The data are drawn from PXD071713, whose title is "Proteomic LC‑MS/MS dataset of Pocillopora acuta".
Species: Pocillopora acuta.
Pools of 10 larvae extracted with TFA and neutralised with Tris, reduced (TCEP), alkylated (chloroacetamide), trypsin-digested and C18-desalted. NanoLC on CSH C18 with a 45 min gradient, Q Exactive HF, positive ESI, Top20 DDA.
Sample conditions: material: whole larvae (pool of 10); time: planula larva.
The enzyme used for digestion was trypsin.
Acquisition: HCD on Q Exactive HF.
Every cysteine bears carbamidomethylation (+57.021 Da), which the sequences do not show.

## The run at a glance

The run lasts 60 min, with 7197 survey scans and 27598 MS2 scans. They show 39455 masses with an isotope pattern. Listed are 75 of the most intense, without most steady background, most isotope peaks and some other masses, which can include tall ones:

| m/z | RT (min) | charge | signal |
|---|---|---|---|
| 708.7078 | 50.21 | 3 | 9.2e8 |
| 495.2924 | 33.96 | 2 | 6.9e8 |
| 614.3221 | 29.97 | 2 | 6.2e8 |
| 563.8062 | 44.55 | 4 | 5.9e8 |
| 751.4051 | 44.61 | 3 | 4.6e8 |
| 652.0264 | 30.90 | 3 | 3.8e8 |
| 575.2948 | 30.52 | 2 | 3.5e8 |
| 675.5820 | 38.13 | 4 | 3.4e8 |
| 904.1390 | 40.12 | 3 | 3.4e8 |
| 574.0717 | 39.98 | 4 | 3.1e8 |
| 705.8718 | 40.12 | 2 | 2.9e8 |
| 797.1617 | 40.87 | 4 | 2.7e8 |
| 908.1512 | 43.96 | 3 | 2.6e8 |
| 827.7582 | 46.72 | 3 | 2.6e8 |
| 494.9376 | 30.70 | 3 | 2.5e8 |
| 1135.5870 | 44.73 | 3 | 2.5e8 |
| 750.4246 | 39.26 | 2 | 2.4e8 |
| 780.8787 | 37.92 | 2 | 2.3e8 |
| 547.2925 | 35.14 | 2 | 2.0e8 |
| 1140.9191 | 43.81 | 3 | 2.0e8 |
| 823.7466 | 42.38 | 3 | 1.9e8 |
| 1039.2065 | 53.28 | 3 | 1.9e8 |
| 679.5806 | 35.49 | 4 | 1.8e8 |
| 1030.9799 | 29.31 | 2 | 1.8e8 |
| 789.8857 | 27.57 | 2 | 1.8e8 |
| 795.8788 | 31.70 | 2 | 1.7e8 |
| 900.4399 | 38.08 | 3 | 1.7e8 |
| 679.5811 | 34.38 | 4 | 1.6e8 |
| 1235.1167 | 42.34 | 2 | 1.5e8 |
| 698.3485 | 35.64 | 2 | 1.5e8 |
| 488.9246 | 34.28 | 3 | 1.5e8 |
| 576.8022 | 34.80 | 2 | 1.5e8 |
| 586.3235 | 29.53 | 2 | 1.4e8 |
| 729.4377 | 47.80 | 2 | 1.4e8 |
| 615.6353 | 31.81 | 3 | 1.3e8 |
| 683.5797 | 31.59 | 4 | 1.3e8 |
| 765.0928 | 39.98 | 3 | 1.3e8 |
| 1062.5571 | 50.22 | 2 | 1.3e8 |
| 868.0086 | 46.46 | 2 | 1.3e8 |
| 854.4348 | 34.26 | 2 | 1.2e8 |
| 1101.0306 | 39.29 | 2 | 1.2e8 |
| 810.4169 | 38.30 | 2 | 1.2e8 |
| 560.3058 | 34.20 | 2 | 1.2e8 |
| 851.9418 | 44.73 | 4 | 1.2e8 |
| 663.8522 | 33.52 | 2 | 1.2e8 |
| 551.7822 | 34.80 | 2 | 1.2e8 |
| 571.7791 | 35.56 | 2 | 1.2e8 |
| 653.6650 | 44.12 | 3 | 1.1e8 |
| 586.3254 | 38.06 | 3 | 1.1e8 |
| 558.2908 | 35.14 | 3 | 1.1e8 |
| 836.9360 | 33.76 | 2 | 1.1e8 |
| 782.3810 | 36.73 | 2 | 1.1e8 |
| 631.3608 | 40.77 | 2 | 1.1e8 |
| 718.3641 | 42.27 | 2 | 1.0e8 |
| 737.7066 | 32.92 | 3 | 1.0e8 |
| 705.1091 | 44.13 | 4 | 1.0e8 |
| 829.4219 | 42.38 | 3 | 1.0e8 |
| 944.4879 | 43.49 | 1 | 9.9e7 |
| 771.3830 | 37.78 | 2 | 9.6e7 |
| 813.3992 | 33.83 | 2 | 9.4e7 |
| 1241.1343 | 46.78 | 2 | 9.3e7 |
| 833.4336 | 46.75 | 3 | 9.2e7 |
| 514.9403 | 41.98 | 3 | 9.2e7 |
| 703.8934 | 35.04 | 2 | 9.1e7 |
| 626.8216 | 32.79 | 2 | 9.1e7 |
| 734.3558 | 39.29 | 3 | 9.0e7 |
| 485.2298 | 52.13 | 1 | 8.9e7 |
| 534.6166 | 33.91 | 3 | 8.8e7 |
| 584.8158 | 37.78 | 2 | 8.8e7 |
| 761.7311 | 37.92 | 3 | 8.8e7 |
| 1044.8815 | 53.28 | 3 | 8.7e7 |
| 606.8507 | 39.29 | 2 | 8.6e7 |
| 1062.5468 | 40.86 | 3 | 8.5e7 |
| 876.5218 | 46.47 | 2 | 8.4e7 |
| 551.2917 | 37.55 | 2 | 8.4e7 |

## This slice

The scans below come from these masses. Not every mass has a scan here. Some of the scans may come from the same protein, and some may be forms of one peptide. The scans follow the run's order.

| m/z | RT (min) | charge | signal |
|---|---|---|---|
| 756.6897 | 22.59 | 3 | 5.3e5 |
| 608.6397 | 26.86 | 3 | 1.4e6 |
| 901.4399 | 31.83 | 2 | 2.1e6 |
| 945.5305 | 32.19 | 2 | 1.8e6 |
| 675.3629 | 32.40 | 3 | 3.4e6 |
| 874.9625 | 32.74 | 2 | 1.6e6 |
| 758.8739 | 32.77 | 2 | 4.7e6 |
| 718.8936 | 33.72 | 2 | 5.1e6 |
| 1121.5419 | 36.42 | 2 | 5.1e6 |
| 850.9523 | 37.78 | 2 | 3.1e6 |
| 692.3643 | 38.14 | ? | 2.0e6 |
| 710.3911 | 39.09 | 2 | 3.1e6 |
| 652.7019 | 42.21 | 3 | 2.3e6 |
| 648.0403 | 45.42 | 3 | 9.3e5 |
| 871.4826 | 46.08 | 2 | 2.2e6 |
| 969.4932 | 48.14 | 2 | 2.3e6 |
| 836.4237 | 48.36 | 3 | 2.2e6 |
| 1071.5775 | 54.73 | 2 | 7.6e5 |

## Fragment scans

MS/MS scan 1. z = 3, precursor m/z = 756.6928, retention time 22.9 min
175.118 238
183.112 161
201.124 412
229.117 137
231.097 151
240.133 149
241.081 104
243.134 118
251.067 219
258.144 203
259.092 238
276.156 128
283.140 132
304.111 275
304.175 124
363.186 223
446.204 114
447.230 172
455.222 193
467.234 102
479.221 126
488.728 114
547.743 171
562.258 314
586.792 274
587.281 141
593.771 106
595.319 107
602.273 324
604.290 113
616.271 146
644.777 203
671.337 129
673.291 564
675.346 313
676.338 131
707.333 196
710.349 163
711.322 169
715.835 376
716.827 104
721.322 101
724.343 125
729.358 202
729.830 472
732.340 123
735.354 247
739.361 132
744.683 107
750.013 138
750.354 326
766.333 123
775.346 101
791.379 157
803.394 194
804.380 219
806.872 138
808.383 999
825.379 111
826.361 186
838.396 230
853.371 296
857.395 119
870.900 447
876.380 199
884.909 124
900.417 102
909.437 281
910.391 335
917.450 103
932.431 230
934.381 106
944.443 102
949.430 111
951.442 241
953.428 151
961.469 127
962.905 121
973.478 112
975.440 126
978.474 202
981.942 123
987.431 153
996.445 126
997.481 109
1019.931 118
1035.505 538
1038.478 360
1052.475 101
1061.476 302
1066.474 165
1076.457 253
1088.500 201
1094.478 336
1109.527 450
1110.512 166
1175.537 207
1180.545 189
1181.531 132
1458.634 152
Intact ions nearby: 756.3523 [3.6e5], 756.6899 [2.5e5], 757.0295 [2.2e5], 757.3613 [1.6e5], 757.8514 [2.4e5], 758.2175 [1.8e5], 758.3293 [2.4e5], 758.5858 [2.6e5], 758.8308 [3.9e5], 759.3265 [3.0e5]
Peptide: EELKEQAM[+15.9949]LAAEAQDKYER
Conf.: probable, 90%
Source protein: Uncharacterized protein (pdam_00018239, A0A3M6URN4, Pocillopora damicornis)
Annotation: 175.118 y1, 231.097 a2, 241.081 b2-H2O, 259.092 b2, 455.222 y7++, 479.221 b8-H2O++, 595.319 y4, 707.333 b13-NH3++, 710.349 y5, 715.835 b13++, 739.361 b6-H2O, 838.396 y6, 876.380 y15-NH3++, 884.909 y15++, 909.437 y7, 975.440 b8, 1038.478 y8, 1109.527 y9, 1180.545 y10
Further peaks fit a co-eluting peptide: KKIEM[+15.9949]DM[+15.9949]ADLEEQLDASNR (3+), giving 447.230 y4, 562.258 y5, 803.394 y7, 1061.476 y9, 1094.478 b9

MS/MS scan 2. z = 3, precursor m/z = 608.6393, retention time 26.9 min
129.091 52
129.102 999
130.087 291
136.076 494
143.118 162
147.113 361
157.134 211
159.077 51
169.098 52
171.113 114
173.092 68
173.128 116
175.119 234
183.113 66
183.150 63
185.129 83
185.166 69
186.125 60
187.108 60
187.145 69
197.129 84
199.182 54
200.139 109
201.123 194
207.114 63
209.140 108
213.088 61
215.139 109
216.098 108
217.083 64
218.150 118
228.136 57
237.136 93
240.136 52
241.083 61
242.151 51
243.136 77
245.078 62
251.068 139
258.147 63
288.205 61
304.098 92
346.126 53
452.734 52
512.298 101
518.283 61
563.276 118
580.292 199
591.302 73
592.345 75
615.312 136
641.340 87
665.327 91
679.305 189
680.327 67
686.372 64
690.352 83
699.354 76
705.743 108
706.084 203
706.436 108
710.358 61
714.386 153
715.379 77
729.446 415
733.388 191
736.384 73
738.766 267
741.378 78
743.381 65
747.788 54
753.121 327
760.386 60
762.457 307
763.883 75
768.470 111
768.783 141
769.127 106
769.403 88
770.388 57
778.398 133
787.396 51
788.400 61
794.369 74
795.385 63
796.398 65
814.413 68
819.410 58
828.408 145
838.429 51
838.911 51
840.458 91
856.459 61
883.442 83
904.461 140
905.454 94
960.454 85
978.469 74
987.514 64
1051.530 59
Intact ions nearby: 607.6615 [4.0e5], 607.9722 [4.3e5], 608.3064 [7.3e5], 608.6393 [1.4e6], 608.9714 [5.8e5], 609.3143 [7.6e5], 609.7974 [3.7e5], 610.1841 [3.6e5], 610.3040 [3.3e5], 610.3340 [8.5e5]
Peptide: VRQQEQNYLM[+15.9949]ELEK
Conf.: probable, 90%
Source protein: Uncharacterized protein (pdam_00000238, A0A3M6UX60, Pocillopora damicornis)
Annotation: 129.102 y1-H2O, 130.087 y1-NH3, 136.076 imm Y, 147.113 y1, 258.147 y2-H2O, 512.298 b4, 518.283 y4, 580.292 b9++, 641.340 b5, 665.327 y5, 760.386 y6-H2O, 769.403 b6, 778.398 y6, 883.442 b7

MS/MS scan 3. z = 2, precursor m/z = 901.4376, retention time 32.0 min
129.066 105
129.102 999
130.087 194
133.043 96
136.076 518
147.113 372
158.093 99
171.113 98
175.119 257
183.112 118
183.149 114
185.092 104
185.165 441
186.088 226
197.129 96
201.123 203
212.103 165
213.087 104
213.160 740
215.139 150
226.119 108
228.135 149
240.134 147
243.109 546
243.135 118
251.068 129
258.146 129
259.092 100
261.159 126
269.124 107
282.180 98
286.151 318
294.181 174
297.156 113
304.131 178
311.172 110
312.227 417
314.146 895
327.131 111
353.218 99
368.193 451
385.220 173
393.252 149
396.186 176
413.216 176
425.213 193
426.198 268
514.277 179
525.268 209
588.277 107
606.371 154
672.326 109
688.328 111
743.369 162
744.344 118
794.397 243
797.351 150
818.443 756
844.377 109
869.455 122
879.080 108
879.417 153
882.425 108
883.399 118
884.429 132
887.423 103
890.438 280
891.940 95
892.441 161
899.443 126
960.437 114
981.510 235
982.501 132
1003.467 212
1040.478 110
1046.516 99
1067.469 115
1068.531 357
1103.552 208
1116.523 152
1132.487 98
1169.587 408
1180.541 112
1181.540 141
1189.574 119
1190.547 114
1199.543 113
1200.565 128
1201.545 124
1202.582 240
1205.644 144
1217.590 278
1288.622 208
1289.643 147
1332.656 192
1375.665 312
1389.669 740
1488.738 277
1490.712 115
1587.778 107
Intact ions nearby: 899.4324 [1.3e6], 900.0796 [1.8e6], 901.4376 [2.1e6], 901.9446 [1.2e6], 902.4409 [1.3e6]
Peptide: GANAVGYTSYPDNVVFK
Conf.: confident, 99%
Source protein: Pyruvate carboxylase (pdam_00006528, A0A3M6THW2, Pocillopora damicornis)
Annotation: 129.066 b2, 129.102 y1-H2O, 130.087 y1-NH3, 136.076 imm Y, 147.113 y1, 228.135 internal AVG, 243.109 b3, 286.151 a4, 294.181 y2, 314.146 b4, 327.131 internal PDN, 385.220 a5, 393.252 y3, 396.186 b5-NH3, 413.216 b5, 426.198 internal PDNV, 525.268 internal PDNVV, 818.443 y7, 892.441 precursor-H2O++, 981.510 y8, 1068.531 y9, 1169.587 y10, 1332.656 y11, 1389.669 y12, 1488.738 y13

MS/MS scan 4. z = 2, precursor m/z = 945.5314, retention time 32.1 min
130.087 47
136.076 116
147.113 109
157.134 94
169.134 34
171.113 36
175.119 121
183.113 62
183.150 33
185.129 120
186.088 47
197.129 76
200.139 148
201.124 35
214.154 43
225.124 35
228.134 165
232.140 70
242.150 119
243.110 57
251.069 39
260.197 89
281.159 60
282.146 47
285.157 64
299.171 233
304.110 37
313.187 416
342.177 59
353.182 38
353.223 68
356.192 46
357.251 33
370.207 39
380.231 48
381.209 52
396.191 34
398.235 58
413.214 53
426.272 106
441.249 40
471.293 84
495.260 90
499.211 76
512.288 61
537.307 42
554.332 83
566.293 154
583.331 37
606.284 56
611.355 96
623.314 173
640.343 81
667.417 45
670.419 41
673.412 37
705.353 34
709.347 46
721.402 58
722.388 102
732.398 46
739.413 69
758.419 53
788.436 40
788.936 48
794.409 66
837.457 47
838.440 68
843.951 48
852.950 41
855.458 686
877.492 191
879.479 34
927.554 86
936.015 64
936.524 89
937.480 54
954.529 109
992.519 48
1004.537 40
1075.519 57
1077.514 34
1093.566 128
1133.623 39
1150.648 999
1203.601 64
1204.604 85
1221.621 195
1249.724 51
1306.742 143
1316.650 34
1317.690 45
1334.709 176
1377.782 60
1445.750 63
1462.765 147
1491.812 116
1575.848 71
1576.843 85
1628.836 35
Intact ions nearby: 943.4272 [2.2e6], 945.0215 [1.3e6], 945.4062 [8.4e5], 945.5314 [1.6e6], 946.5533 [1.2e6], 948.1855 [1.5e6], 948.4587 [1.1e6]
Peptide: QVAVDAGVPVVPGTENPIK
Conf.: probable, 90%
Source protein: Pyruvate carboxylase (pdam_00006528, A0A3M6THW2, Pocillopora damicornis)
Annotation: 130.087 y1-NH3, 147.113 y1, 169.134 internal VP-CO, 171.113 internal VA, 197.129 internal VP, 200.139 a2, 228.134 b2, 260.197 y2, 281.159 b3-H2O, 282.146 b3-NH3, 299.171 b3, 357.251 y3, 380.231 b4-H2O, 381.209 b4-NH3, 398.235 b4, 471.293 y4, 495.260 b5-H2O, 566.293 b6-H2O, 623.314 b7-H2O, 722.388 b8-H2O, 837.457 b9, 838.440 y8-NH3, 855.458 y8, 936.524 b10, 954.529 y9, 1133.623 y11-NH3, 1150.648 y11, 1249.724 y12, 1306.742 y13, 1377.782 y14

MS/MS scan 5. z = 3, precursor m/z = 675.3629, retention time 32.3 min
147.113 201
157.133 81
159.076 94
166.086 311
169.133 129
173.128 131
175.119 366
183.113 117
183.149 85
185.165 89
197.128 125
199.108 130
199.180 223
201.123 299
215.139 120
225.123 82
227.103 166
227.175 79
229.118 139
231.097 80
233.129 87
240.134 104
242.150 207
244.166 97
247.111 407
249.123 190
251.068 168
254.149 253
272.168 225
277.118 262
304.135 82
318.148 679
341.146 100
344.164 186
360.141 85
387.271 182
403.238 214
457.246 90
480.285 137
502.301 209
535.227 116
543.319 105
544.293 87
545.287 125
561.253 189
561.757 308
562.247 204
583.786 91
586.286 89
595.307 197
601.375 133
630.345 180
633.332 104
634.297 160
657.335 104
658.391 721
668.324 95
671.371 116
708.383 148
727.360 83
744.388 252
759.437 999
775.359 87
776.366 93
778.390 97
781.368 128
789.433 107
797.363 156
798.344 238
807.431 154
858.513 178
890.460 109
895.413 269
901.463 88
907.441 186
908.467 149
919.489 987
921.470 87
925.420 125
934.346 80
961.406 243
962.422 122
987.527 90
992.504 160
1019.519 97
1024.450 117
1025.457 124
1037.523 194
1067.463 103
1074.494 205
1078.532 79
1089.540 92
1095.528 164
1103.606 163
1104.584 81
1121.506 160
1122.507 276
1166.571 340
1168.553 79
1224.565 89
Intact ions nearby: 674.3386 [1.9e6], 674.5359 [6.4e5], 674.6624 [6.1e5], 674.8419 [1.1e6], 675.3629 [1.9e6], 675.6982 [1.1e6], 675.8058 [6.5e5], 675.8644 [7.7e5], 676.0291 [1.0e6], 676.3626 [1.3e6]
Peptide: LQVEHTVTEEVTGVDLVR
Conf.: confident, 99%
Source protein: Pyruvate carboxylase (pdam_00006528, A0A3M6THW2, Pocillopora damicornis)
Annotation: 175.119 y1, 225.123 b2-NH3, 242.150 b2, 360.141 internal TEE, 387.271 y3, 502.301 y4, 583.786 b10++, 601.375 y5, 633.332 b11++, 658.391 y6, 759.437 y7, 789.433 b7-H2O, 807.431 b7, 858.513 y8, 890.460 b8-H2O, 908.467 b8, 1019.519 b9-H2O, 1037.523 b9, 1166.571 b10

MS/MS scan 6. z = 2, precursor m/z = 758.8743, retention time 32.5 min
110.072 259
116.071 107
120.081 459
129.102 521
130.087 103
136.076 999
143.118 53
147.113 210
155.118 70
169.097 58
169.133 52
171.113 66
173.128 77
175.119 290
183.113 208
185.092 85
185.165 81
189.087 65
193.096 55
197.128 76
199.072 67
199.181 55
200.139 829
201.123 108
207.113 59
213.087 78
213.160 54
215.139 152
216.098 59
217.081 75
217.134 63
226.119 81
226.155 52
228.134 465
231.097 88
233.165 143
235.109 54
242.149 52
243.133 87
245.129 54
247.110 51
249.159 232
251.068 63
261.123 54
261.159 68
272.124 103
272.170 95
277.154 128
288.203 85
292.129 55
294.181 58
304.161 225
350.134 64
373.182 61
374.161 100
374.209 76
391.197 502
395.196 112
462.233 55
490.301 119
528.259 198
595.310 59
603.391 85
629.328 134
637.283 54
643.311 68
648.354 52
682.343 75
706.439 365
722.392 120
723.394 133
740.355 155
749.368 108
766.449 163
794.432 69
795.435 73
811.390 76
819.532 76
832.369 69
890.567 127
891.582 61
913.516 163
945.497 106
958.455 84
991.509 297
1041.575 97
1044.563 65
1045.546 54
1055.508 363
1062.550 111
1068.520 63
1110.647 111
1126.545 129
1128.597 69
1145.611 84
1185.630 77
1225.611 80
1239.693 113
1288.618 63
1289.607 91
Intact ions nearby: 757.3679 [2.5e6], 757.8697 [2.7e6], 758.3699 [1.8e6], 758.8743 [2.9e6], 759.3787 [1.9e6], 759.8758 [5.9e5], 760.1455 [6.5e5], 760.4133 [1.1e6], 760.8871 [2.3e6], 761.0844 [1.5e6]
Peptide: NLYAPFESTVTM[+15.9949]K
Conf.: confident, 99%
Source protein: Pyruvate carboxylase (pdam_00006528, A0A3M6THW2, Pocillopora damicornis)
Annotation: 120.081 imm F, 129.102 y1-H2O, 130.087 y1-NH3, 136.076 imm Y, 147.113 y1, 200.139 a2, 228.134 b2, 391.197 b3, 395.196 y3, 462.233 b4, 528.259 y9++, 595.310 y5, 682.343 y6, 811.390 y7, 958.455 y8, 991.509 y9-CH4SO, 1055.508 y9, 1062.550 y10-CH4SO, 1126.545 y10, 1225.611 y11-CH4SO, 1289.607 y11

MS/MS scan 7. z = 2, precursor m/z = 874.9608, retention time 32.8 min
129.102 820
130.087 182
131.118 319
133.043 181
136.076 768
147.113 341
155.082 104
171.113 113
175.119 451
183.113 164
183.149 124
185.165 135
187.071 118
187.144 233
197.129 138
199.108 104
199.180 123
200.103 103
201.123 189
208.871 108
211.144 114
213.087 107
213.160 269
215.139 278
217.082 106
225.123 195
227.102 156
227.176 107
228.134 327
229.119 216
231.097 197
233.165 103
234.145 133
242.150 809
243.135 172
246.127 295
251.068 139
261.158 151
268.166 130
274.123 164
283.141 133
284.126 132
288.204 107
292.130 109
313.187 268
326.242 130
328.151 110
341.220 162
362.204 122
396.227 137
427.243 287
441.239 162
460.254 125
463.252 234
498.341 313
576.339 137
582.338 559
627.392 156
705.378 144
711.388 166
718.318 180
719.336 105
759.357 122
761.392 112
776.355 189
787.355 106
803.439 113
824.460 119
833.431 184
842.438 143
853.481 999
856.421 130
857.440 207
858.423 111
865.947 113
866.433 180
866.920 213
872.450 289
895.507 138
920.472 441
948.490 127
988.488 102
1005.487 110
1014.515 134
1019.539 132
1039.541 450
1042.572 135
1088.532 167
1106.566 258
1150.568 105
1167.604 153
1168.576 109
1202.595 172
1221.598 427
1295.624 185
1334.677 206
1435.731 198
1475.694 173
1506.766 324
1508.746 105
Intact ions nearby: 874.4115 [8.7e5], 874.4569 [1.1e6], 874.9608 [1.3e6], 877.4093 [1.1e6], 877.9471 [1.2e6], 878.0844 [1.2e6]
Peptide: LQATLDSVSQELTNTK with an M+1 precursor
Conf.: confident, 99%
Source protein: Uncharacterized protein (pdam_00018239, A0A3M6URN4, Pocillopora damicornis)
Annotation: 129.102 y1-H2O, 130.087 y1-NH3, 147.113 y1, 225.123 b2-NH3, 242.150 b2, 313.187 b3, 362.204 y3, 396.227 b4-H2O, 463.252 y4, 576.339 y5, 705.378 y6, 833.431 y7, 865.947 precursor-NH3++, 920.472 y8, 1019.539 y9, 1106.566 y10, 1221.598 y11, 1334.677 y12, 1435.731 y13, 1506.766 y14

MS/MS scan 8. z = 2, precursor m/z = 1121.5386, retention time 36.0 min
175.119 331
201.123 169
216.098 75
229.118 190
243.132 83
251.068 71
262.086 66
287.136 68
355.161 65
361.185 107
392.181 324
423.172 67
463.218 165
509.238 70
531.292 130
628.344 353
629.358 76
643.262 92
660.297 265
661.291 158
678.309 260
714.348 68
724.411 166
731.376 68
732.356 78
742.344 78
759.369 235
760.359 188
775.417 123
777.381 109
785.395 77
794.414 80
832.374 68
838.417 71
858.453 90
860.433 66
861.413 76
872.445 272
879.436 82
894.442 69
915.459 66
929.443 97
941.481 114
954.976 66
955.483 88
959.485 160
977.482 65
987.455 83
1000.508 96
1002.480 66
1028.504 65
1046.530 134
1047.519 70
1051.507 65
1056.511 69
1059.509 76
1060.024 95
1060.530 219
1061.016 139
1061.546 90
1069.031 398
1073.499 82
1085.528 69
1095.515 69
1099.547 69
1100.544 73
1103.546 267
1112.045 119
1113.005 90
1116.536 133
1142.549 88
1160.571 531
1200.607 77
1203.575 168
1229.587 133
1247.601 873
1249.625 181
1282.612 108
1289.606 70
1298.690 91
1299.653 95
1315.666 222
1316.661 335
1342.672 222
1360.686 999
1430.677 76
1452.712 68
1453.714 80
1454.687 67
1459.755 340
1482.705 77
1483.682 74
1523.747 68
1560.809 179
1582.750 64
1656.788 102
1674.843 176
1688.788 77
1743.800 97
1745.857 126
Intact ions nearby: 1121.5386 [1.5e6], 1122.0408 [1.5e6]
Peptide: SLSDEKEAVTQQLTEFEMR with an M+1 precursor
Conf.: unlikely, 25%
Next best: EMGKTAQVCFAFRLHCMR - unlikely, 5%
Different peptides fit this precursor.
Source protein: Uncharacterized protein (pdam_00018239, A0A3M6URN4, Pocillopora damicornis), if the peptide is right
Annotation, taking the likeliest candidate: 175.119 y1, 201.123 b2, 959.485 b9, 977.482 y16++, 1060.530 b10, 1069.031 y18-NH3++, 1112.045 precursor-H2O++, 1282.612 y10, 1452.712 y12, 1453.714 y12 13C

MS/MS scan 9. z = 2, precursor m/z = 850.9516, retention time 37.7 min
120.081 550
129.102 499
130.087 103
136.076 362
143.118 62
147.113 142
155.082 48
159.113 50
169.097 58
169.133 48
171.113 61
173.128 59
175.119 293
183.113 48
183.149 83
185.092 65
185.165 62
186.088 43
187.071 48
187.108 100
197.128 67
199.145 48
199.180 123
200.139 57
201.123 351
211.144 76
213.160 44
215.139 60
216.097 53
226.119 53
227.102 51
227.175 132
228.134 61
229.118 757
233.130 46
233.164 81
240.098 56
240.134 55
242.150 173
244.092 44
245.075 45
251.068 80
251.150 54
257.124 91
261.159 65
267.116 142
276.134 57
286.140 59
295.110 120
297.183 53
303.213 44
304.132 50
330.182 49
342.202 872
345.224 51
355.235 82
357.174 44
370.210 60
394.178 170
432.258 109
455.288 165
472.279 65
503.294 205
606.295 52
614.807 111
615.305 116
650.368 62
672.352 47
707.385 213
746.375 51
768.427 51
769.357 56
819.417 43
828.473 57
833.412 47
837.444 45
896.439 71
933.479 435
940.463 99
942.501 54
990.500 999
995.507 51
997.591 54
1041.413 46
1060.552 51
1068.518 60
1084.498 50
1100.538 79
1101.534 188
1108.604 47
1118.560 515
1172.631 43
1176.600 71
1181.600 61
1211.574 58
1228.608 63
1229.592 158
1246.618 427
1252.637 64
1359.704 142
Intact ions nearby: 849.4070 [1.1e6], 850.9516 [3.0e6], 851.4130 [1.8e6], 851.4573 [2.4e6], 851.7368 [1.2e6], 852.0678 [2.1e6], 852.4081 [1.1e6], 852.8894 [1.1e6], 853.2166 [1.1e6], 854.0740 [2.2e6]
Peptide: DILLQQGPEGFASAVR
Conf.: confident, 99%
Source protein: Pyruvate carboxylase (pdam_00006528, A0A3M6THW2, Pocillopora damicornis)
Annotation: 120.081 imm F, 143.118 internal AV-CO, 155.082 internal GP, 171.113 internal AV, 175.119 y1, 186.088 internal QG, 187.071 internal EG, 199.180 internal IL-CO, 201.123 a2, 227.102 internal PE, 227.175 internal IL, 229.118 b2, 242.150 internal LQ, 257.124 internal QQ, 276.134 internal GFA, 342.202 b3, 345.224 y3, 355.235 internal LLQ, 370.210 internal LQQ, 432.258 y4, 455.288 b4, 503.294 y5, 614.807 y12-H2O++, 615.305 y12-NH3++, 650.368 y6, 707.385 y7, 768.427 b7, 933.479 y9, 990.500 y10, 1101.534 y11-NH3, 1118.560 y11, 1228.608 y12-H2O, 1229.592 y12-NH3, 1246.618 y12, 1359.704 y13
Further peaks fit a co-eluting peptide: M[+15.9949]FVLDEADVM[+15.9949]IALQGHQDQSIR (3+), giving 295.110 b2, 394.178 b3, 940.463 y8, 1068.518 y9, 1181.600 y10, 1252.637 y11

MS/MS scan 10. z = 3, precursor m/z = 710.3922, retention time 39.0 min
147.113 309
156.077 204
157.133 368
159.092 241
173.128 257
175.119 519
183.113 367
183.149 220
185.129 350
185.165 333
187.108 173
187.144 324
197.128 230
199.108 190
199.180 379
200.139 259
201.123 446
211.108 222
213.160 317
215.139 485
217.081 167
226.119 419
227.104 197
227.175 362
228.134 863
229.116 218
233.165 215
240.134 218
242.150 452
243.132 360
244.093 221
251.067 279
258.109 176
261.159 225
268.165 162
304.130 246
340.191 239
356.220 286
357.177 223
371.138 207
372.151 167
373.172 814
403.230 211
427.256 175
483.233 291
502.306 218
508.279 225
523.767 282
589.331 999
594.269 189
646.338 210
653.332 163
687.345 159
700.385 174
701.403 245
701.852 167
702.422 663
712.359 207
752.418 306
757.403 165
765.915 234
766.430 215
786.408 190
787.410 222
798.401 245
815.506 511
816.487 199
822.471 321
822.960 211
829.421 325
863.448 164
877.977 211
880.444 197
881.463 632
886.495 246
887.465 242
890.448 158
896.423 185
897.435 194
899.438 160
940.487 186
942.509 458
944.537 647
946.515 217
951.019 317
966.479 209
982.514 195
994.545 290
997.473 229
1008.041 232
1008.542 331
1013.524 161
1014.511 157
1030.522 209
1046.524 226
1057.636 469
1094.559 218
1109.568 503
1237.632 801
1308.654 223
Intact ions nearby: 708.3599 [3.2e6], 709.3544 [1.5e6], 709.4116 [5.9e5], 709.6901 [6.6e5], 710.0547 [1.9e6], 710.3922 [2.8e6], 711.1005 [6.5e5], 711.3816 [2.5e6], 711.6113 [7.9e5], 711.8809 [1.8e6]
Peptide: LNEQLESEKLELLSVVER with an M+1 precursor
Conf.: confident, 99%
Source protein: Uncharacterized protein (pdam_00018239, A0A3M6URN4, Pocillopora damicornis)
Annotation: 175.119 y1, 200.139 a2, 211.108 b2-NH3, 228.134 b2, 356.220 internal LEL, 357.177 b3, 372.151 internal NEQ, 403.230 y3, 502.306 y4, 589.331 y5, 701.403 y12++, 702.422 y6, 757.403 y13-NH3++, 765.915 y13++, 815.506 y7, 822.471 y14++, 877.977 y15-NH3++, 886.495 y15++, 942.509 y16-NH3++, 944.537 y8, 951.019 y16++, 1008.041 y17++, 1008.542 y17++ 13C, 1057.636 y9

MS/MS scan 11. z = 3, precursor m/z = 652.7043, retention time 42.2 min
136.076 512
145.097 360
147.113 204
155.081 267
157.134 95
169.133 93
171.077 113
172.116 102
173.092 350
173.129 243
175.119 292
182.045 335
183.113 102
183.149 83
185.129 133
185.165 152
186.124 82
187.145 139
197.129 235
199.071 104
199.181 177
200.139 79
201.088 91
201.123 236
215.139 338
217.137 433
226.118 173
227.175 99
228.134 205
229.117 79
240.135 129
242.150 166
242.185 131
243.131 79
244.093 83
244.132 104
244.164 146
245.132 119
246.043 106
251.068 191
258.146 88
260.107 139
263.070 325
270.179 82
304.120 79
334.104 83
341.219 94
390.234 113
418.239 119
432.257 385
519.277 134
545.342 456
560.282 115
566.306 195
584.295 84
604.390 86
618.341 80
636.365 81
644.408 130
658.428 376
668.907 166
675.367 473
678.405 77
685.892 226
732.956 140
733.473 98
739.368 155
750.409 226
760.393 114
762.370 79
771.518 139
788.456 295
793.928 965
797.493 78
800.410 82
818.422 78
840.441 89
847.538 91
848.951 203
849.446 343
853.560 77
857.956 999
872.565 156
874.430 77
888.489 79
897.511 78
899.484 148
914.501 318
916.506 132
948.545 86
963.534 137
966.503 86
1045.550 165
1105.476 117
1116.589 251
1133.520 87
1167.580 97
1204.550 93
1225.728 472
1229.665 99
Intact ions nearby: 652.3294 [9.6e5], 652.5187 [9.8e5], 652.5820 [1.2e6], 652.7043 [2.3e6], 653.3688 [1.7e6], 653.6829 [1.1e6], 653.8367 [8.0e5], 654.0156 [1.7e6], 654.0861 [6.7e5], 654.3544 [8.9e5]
Peptide: DM[+15.9949]AGVLKPNAATLLIGSLR
Conf.: confident, 99%
Source protein: Pyruvate carboxylase (pdam_00006528, A0A3M6THW2, Pocillopora damicornis)
Annotation: 175.119 y1, 199.071 b2-CH4SO, 263.070 b2, 334.104 b3, 432.257 y4, 545.342 y5, 584.295 b12-H2O++, 658.428 y6, 668.907 y13-NH3++, 771.518 y7, 872.565 y8, 1167.580 b12-H2O, 1225.728 y12

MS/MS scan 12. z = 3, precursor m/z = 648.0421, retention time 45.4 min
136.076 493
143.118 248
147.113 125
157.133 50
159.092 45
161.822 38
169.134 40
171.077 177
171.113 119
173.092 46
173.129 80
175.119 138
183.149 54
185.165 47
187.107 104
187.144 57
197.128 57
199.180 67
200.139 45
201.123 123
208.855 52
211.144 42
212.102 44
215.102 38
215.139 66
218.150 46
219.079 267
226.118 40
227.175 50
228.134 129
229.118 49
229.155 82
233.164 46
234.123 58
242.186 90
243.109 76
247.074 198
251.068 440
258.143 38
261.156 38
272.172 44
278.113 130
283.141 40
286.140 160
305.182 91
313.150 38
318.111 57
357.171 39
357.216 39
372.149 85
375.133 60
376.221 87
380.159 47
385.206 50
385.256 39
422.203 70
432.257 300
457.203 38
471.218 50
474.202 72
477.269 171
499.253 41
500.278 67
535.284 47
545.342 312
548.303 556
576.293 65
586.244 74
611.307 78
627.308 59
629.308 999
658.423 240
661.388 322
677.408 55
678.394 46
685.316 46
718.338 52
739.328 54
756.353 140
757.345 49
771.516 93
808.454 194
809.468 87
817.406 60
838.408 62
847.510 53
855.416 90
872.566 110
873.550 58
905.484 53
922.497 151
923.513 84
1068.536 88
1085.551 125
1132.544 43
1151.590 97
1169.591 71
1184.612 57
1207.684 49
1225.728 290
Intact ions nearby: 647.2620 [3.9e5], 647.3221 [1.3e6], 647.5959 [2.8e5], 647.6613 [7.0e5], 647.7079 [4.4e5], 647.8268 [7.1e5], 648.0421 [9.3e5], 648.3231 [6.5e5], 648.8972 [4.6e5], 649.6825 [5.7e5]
Peptide: DMAGVLKPNAATLLIGSLR with an M+2 precursor
Conf.: confident, 99%
Source protein: Pyruvate carboxylase (pdam_00006528, A0A3M6THW2, Pocillopora damicornis)
Annotation: 175.119 y1, 219.079 a2, 228.134 internal AGV, 247.074 b2, 258.143 internal IGS, 283.141 internal PNA, 318.111 b3, 357.216 internal AATL, 375.133 b4, 432.257 y4, 474.202 b5, 499.253 b10++, 545.342 y5, 576.293 b12-H2O++, 658.423 y6, 677.408 y13++, 771.516 y7, 847.510 y17++, 872.566 y8, 1068.536 b11, 1151.590 b12-H2O, 1169.591 b12, 1225.728 y12

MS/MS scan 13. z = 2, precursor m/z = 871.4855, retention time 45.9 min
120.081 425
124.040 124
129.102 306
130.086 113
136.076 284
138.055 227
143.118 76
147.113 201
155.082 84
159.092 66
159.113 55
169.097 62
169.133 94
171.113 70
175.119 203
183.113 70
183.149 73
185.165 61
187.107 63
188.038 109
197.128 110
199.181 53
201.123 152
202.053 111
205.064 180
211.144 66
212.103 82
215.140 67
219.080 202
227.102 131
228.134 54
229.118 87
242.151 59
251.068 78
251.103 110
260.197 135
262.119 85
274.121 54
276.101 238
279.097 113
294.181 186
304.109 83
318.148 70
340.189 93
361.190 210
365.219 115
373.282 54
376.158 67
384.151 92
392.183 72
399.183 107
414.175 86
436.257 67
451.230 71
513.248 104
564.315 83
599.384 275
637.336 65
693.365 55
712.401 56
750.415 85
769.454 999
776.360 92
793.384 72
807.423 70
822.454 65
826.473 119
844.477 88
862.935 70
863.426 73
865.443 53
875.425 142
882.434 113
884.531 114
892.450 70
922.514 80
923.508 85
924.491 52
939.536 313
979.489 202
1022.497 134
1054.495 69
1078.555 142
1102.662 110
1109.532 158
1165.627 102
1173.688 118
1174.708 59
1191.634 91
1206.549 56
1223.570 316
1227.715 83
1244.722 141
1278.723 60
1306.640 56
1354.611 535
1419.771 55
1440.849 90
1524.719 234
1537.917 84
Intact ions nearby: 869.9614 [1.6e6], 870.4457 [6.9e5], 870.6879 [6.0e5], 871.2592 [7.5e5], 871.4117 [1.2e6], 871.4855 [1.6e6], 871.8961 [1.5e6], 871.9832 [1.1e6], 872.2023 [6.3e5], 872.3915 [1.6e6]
Peptide: GM[+15.9949]PPVAAYLNIPEIIK
Conf.: confident, 99%
Source protein: Pyruvate carboxylase (pdam_00006528, A0A3M6THW2, Pocillopora damicornis)
Annotation: 129.102 y1-H2O, 130.086 y1-NH3, 136.076 imm Y, 147.113 y1, 205.064 b2, 242.151 internal VAA, 260.197 y2, 274.121 a3, 294.181 internal PPV, 340.189 internal IPE, 365.219 internal PPVA, 373.282 y3, 436.257 internal PPVAA, 769.454 y14++, 1102.662 y9, 1173.688 y10, 1244.722 y11, 1440.849 y13

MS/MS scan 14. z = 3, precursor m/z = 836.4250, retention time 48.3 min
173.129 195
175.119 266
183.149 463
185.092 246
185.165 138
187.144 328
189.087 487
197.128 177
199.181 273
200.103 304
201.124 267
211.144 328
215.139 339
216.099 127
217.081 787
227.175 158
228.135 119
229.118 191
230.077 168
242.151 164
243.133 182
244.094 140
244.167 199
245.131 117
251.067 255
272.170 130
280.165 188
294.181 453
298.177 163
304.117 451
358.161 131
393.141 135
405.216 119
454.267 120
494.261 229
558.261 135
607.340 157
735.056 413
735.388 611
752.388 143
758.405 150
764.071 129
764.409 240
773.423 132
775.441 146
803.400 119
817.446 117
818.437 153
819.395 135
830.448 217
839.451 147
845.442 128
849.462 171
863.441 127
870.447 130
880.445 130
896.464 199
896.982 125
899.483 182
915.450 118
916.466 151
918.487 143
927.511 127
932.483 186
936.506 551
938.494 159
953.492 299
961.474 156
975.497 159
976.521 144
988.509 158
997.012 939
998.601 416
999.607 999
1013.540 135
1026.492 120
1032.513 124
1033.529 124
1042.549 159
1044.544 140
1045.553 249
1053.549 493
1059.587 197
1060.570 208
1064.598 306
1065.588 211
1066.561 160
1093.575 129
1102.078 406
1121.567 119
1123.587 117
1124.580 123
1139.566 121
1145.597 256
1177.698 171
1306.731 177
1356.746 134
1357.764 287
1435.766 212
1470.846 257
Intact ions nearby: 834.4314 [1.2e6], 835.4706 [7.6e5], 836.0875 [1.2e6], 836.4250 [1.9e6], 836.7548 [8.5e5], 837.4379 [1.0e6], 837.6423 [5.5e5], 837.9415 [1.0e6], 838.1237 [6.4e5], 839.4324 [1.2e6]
Peptide: unidentified

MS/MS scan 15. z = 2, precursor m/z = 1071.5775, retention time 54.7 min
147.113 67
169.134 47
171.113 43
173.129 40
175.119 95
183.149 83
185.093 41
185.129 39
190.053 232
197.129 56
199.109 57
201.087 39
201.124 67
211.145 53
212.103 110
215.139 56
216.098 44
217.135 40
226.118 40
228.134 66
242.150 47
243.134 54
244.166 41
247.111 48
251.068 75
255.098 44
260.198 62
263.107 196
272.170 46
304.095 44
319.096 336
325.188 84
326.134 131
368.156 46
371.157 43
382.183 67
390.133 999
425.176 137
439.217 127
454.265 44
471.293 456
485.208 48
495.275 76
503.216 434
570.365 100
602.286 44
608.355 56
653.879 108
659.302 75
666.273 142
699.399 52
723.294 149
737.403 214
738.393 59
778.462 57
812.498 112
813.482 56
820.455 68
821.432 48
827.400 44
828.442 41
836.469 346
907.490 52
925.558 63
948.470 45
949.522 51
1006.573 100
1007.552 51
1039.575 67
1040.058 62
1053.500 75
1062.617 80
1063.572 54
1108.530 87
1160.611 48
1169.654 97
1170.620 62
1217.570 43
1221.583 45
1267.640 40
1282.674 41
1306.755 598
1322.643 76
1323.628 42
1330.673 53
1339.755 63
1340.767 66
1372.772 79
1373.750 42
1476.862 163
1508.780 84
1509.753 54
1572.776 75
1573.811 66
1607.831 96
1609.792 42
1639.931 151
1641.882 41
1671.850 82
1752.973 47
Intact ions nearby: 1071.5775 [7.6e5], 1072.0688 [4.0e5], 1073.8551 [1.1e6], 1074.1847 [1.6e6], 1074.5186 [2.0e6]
Peptide: [+42.0106]-M[+15.9949]EALYGIPFHILEVPNLK
Conf.: probable, 90%
Source protein: Oligosaccharyltransferase complex subunit (pdam_00001989, A0A3M6TQF8, Pocillopora damicornis)
Annotation: 147.113 y1, 169.134 internal VP-CO, 171.113 internal GI, 183.149 internal IP-CO, 185.129 internal AL, 190.053 b1, 197.129 internal VP, 201.087 internal EA, 211.145 internal IP, 212.103 internal PN, 215.139 internal LE-CO, 228.134 internal NL, 243.134 internal LE, 255.098 b2-CH4SO, 260.198 y2, 319.096 b2, 325.188 internal PNL, 326.134 b3-CH4SO, 390.133 b3, 439.217 b4-CH4SO, 454.265 y4-NH3, 471.293 y4, 485.208 b4-H2O, 503.216 b4, 570.365 y5, 602.286 b5-CH4SO, 608.355 internal PFHIL, 653.879 y11++, 659.302 b6-CH4SO, 666.273 b5, 699.399 y6, 723.294 b6, 737.403 internal PFHILE, 812.498 y7, 820.455 y14++, 925.558 y8, 1039.575 precursor-CH4SO++, 1062.617 y9, 1217.570 b10, 1306.755 y11, 1330.673 b11, 1476.862 y13, 1508.780 b13-CH4SO, 1572.776 b13, 1639.931 y14, 1671.850 b14, 1752.973 y15

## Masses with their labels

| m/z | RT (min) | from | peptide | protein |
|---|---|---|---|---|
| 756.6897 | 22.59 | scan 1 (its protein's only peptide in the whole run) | EELKEQAM[+15.9949]LAAEAQDKYER | Uncharacterized protein (A0A3M6URN4) (rests on one peptide) |
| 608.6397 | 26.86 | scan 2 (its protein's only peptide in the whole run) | VRQQEQNYLM[+15.9949]ELEK | Uncharacterized protein (A0A3M6UX60) (rests on one peptide) |
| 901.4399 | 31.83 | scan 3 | GANAVGYTSYPDNVVFK | Pyruvate carboxylase (A0A3M6THW2) |
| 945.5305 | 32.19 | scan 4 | QVAVDAGVPVVPGTENPIK | Pyruvate carboxylase (A0A3M6THW2) |
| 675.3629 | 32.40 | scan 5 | LQVEHTVTEEVTGVDLVR | Pyruvate carboxylase (A0A3M6THW2) |
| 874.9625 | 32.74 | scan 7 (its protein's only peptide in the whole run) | LQATLDSVSQELTNTK with an M+1 precursor | Uncharacterized protein (A0A3M6URN4) (rests on one peptide) |
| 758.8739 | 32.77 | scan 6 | NLYAPFESTVTM[+15.9949]K | Pyruvate carboxylase (A0A3M6THW2) |
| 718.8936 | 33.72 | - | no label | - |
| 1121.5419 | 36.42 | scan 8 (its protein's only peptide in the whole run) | SLSDEKEAVTQQLTEFEMR with an M+1 precursor (only a guess) | Uncharacterized protein (A0A3M6URN4), if the peptide is right (rests on one peptide) |
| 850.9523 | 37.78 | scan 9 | DILLQQGPEGFASAVR | Pyruvate carboxylase (A0A3M6THW2) |
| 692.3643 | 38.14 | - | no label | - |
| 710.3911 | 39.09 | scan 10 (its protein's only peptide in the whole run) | LNEQLESEKLELLSVVER with an M+1 precursor | Uncharacterized protein (A0A3M6URN4) (rests on one peptide) |
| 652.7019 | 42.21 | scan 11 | DM[+15.9949]AGVLKPNAATLLIGSLR | Pyruvate carboxylase (A0A3M6THW2) |
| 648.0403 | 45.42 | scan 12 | DMAGVLKPNAATLLIGSLR with an M+2 precursor | Pyruvate carboxylase (A0A3M6THW2) |
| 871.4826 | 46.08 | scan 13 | GM[+15.9949]PPVAAYLNIPEIIK | Pyruvate carboxylase (A0A3M6THW2) |
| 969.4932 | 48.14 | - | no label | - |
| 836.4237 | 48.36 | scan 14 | no label | - |
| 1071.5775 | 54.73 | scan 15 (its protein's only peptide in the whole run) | [+42.0106]-M[+15.9949]EALYGIPFHILEVPNLK | Oligosaccharyltransferase complex subunit (A0A3M6TQF8) (rests on one peptide) |

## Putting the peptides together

- Scans 1, 7 and 10: 3 peptides of Uncharacterized protein (pdam_00018239, A0A3M6URN4, Pocillopora damicornis). These scans cover residues 147-164, 691-706 and 1020-1038 of its 2415 residues. Scan 8 may belong here too.
- Scans 3, 4, 5, 6, 9, 11, 12 and 13: 7 peptides of Pyruvate carboxylase (pdam_00006528, A0A3M6THW2, Pocillopora damicornis). These scans cover residues 101-116, 169-187, 341-358, 536-551, 638-654, 735-753 and 836-848 of its 1173 residues.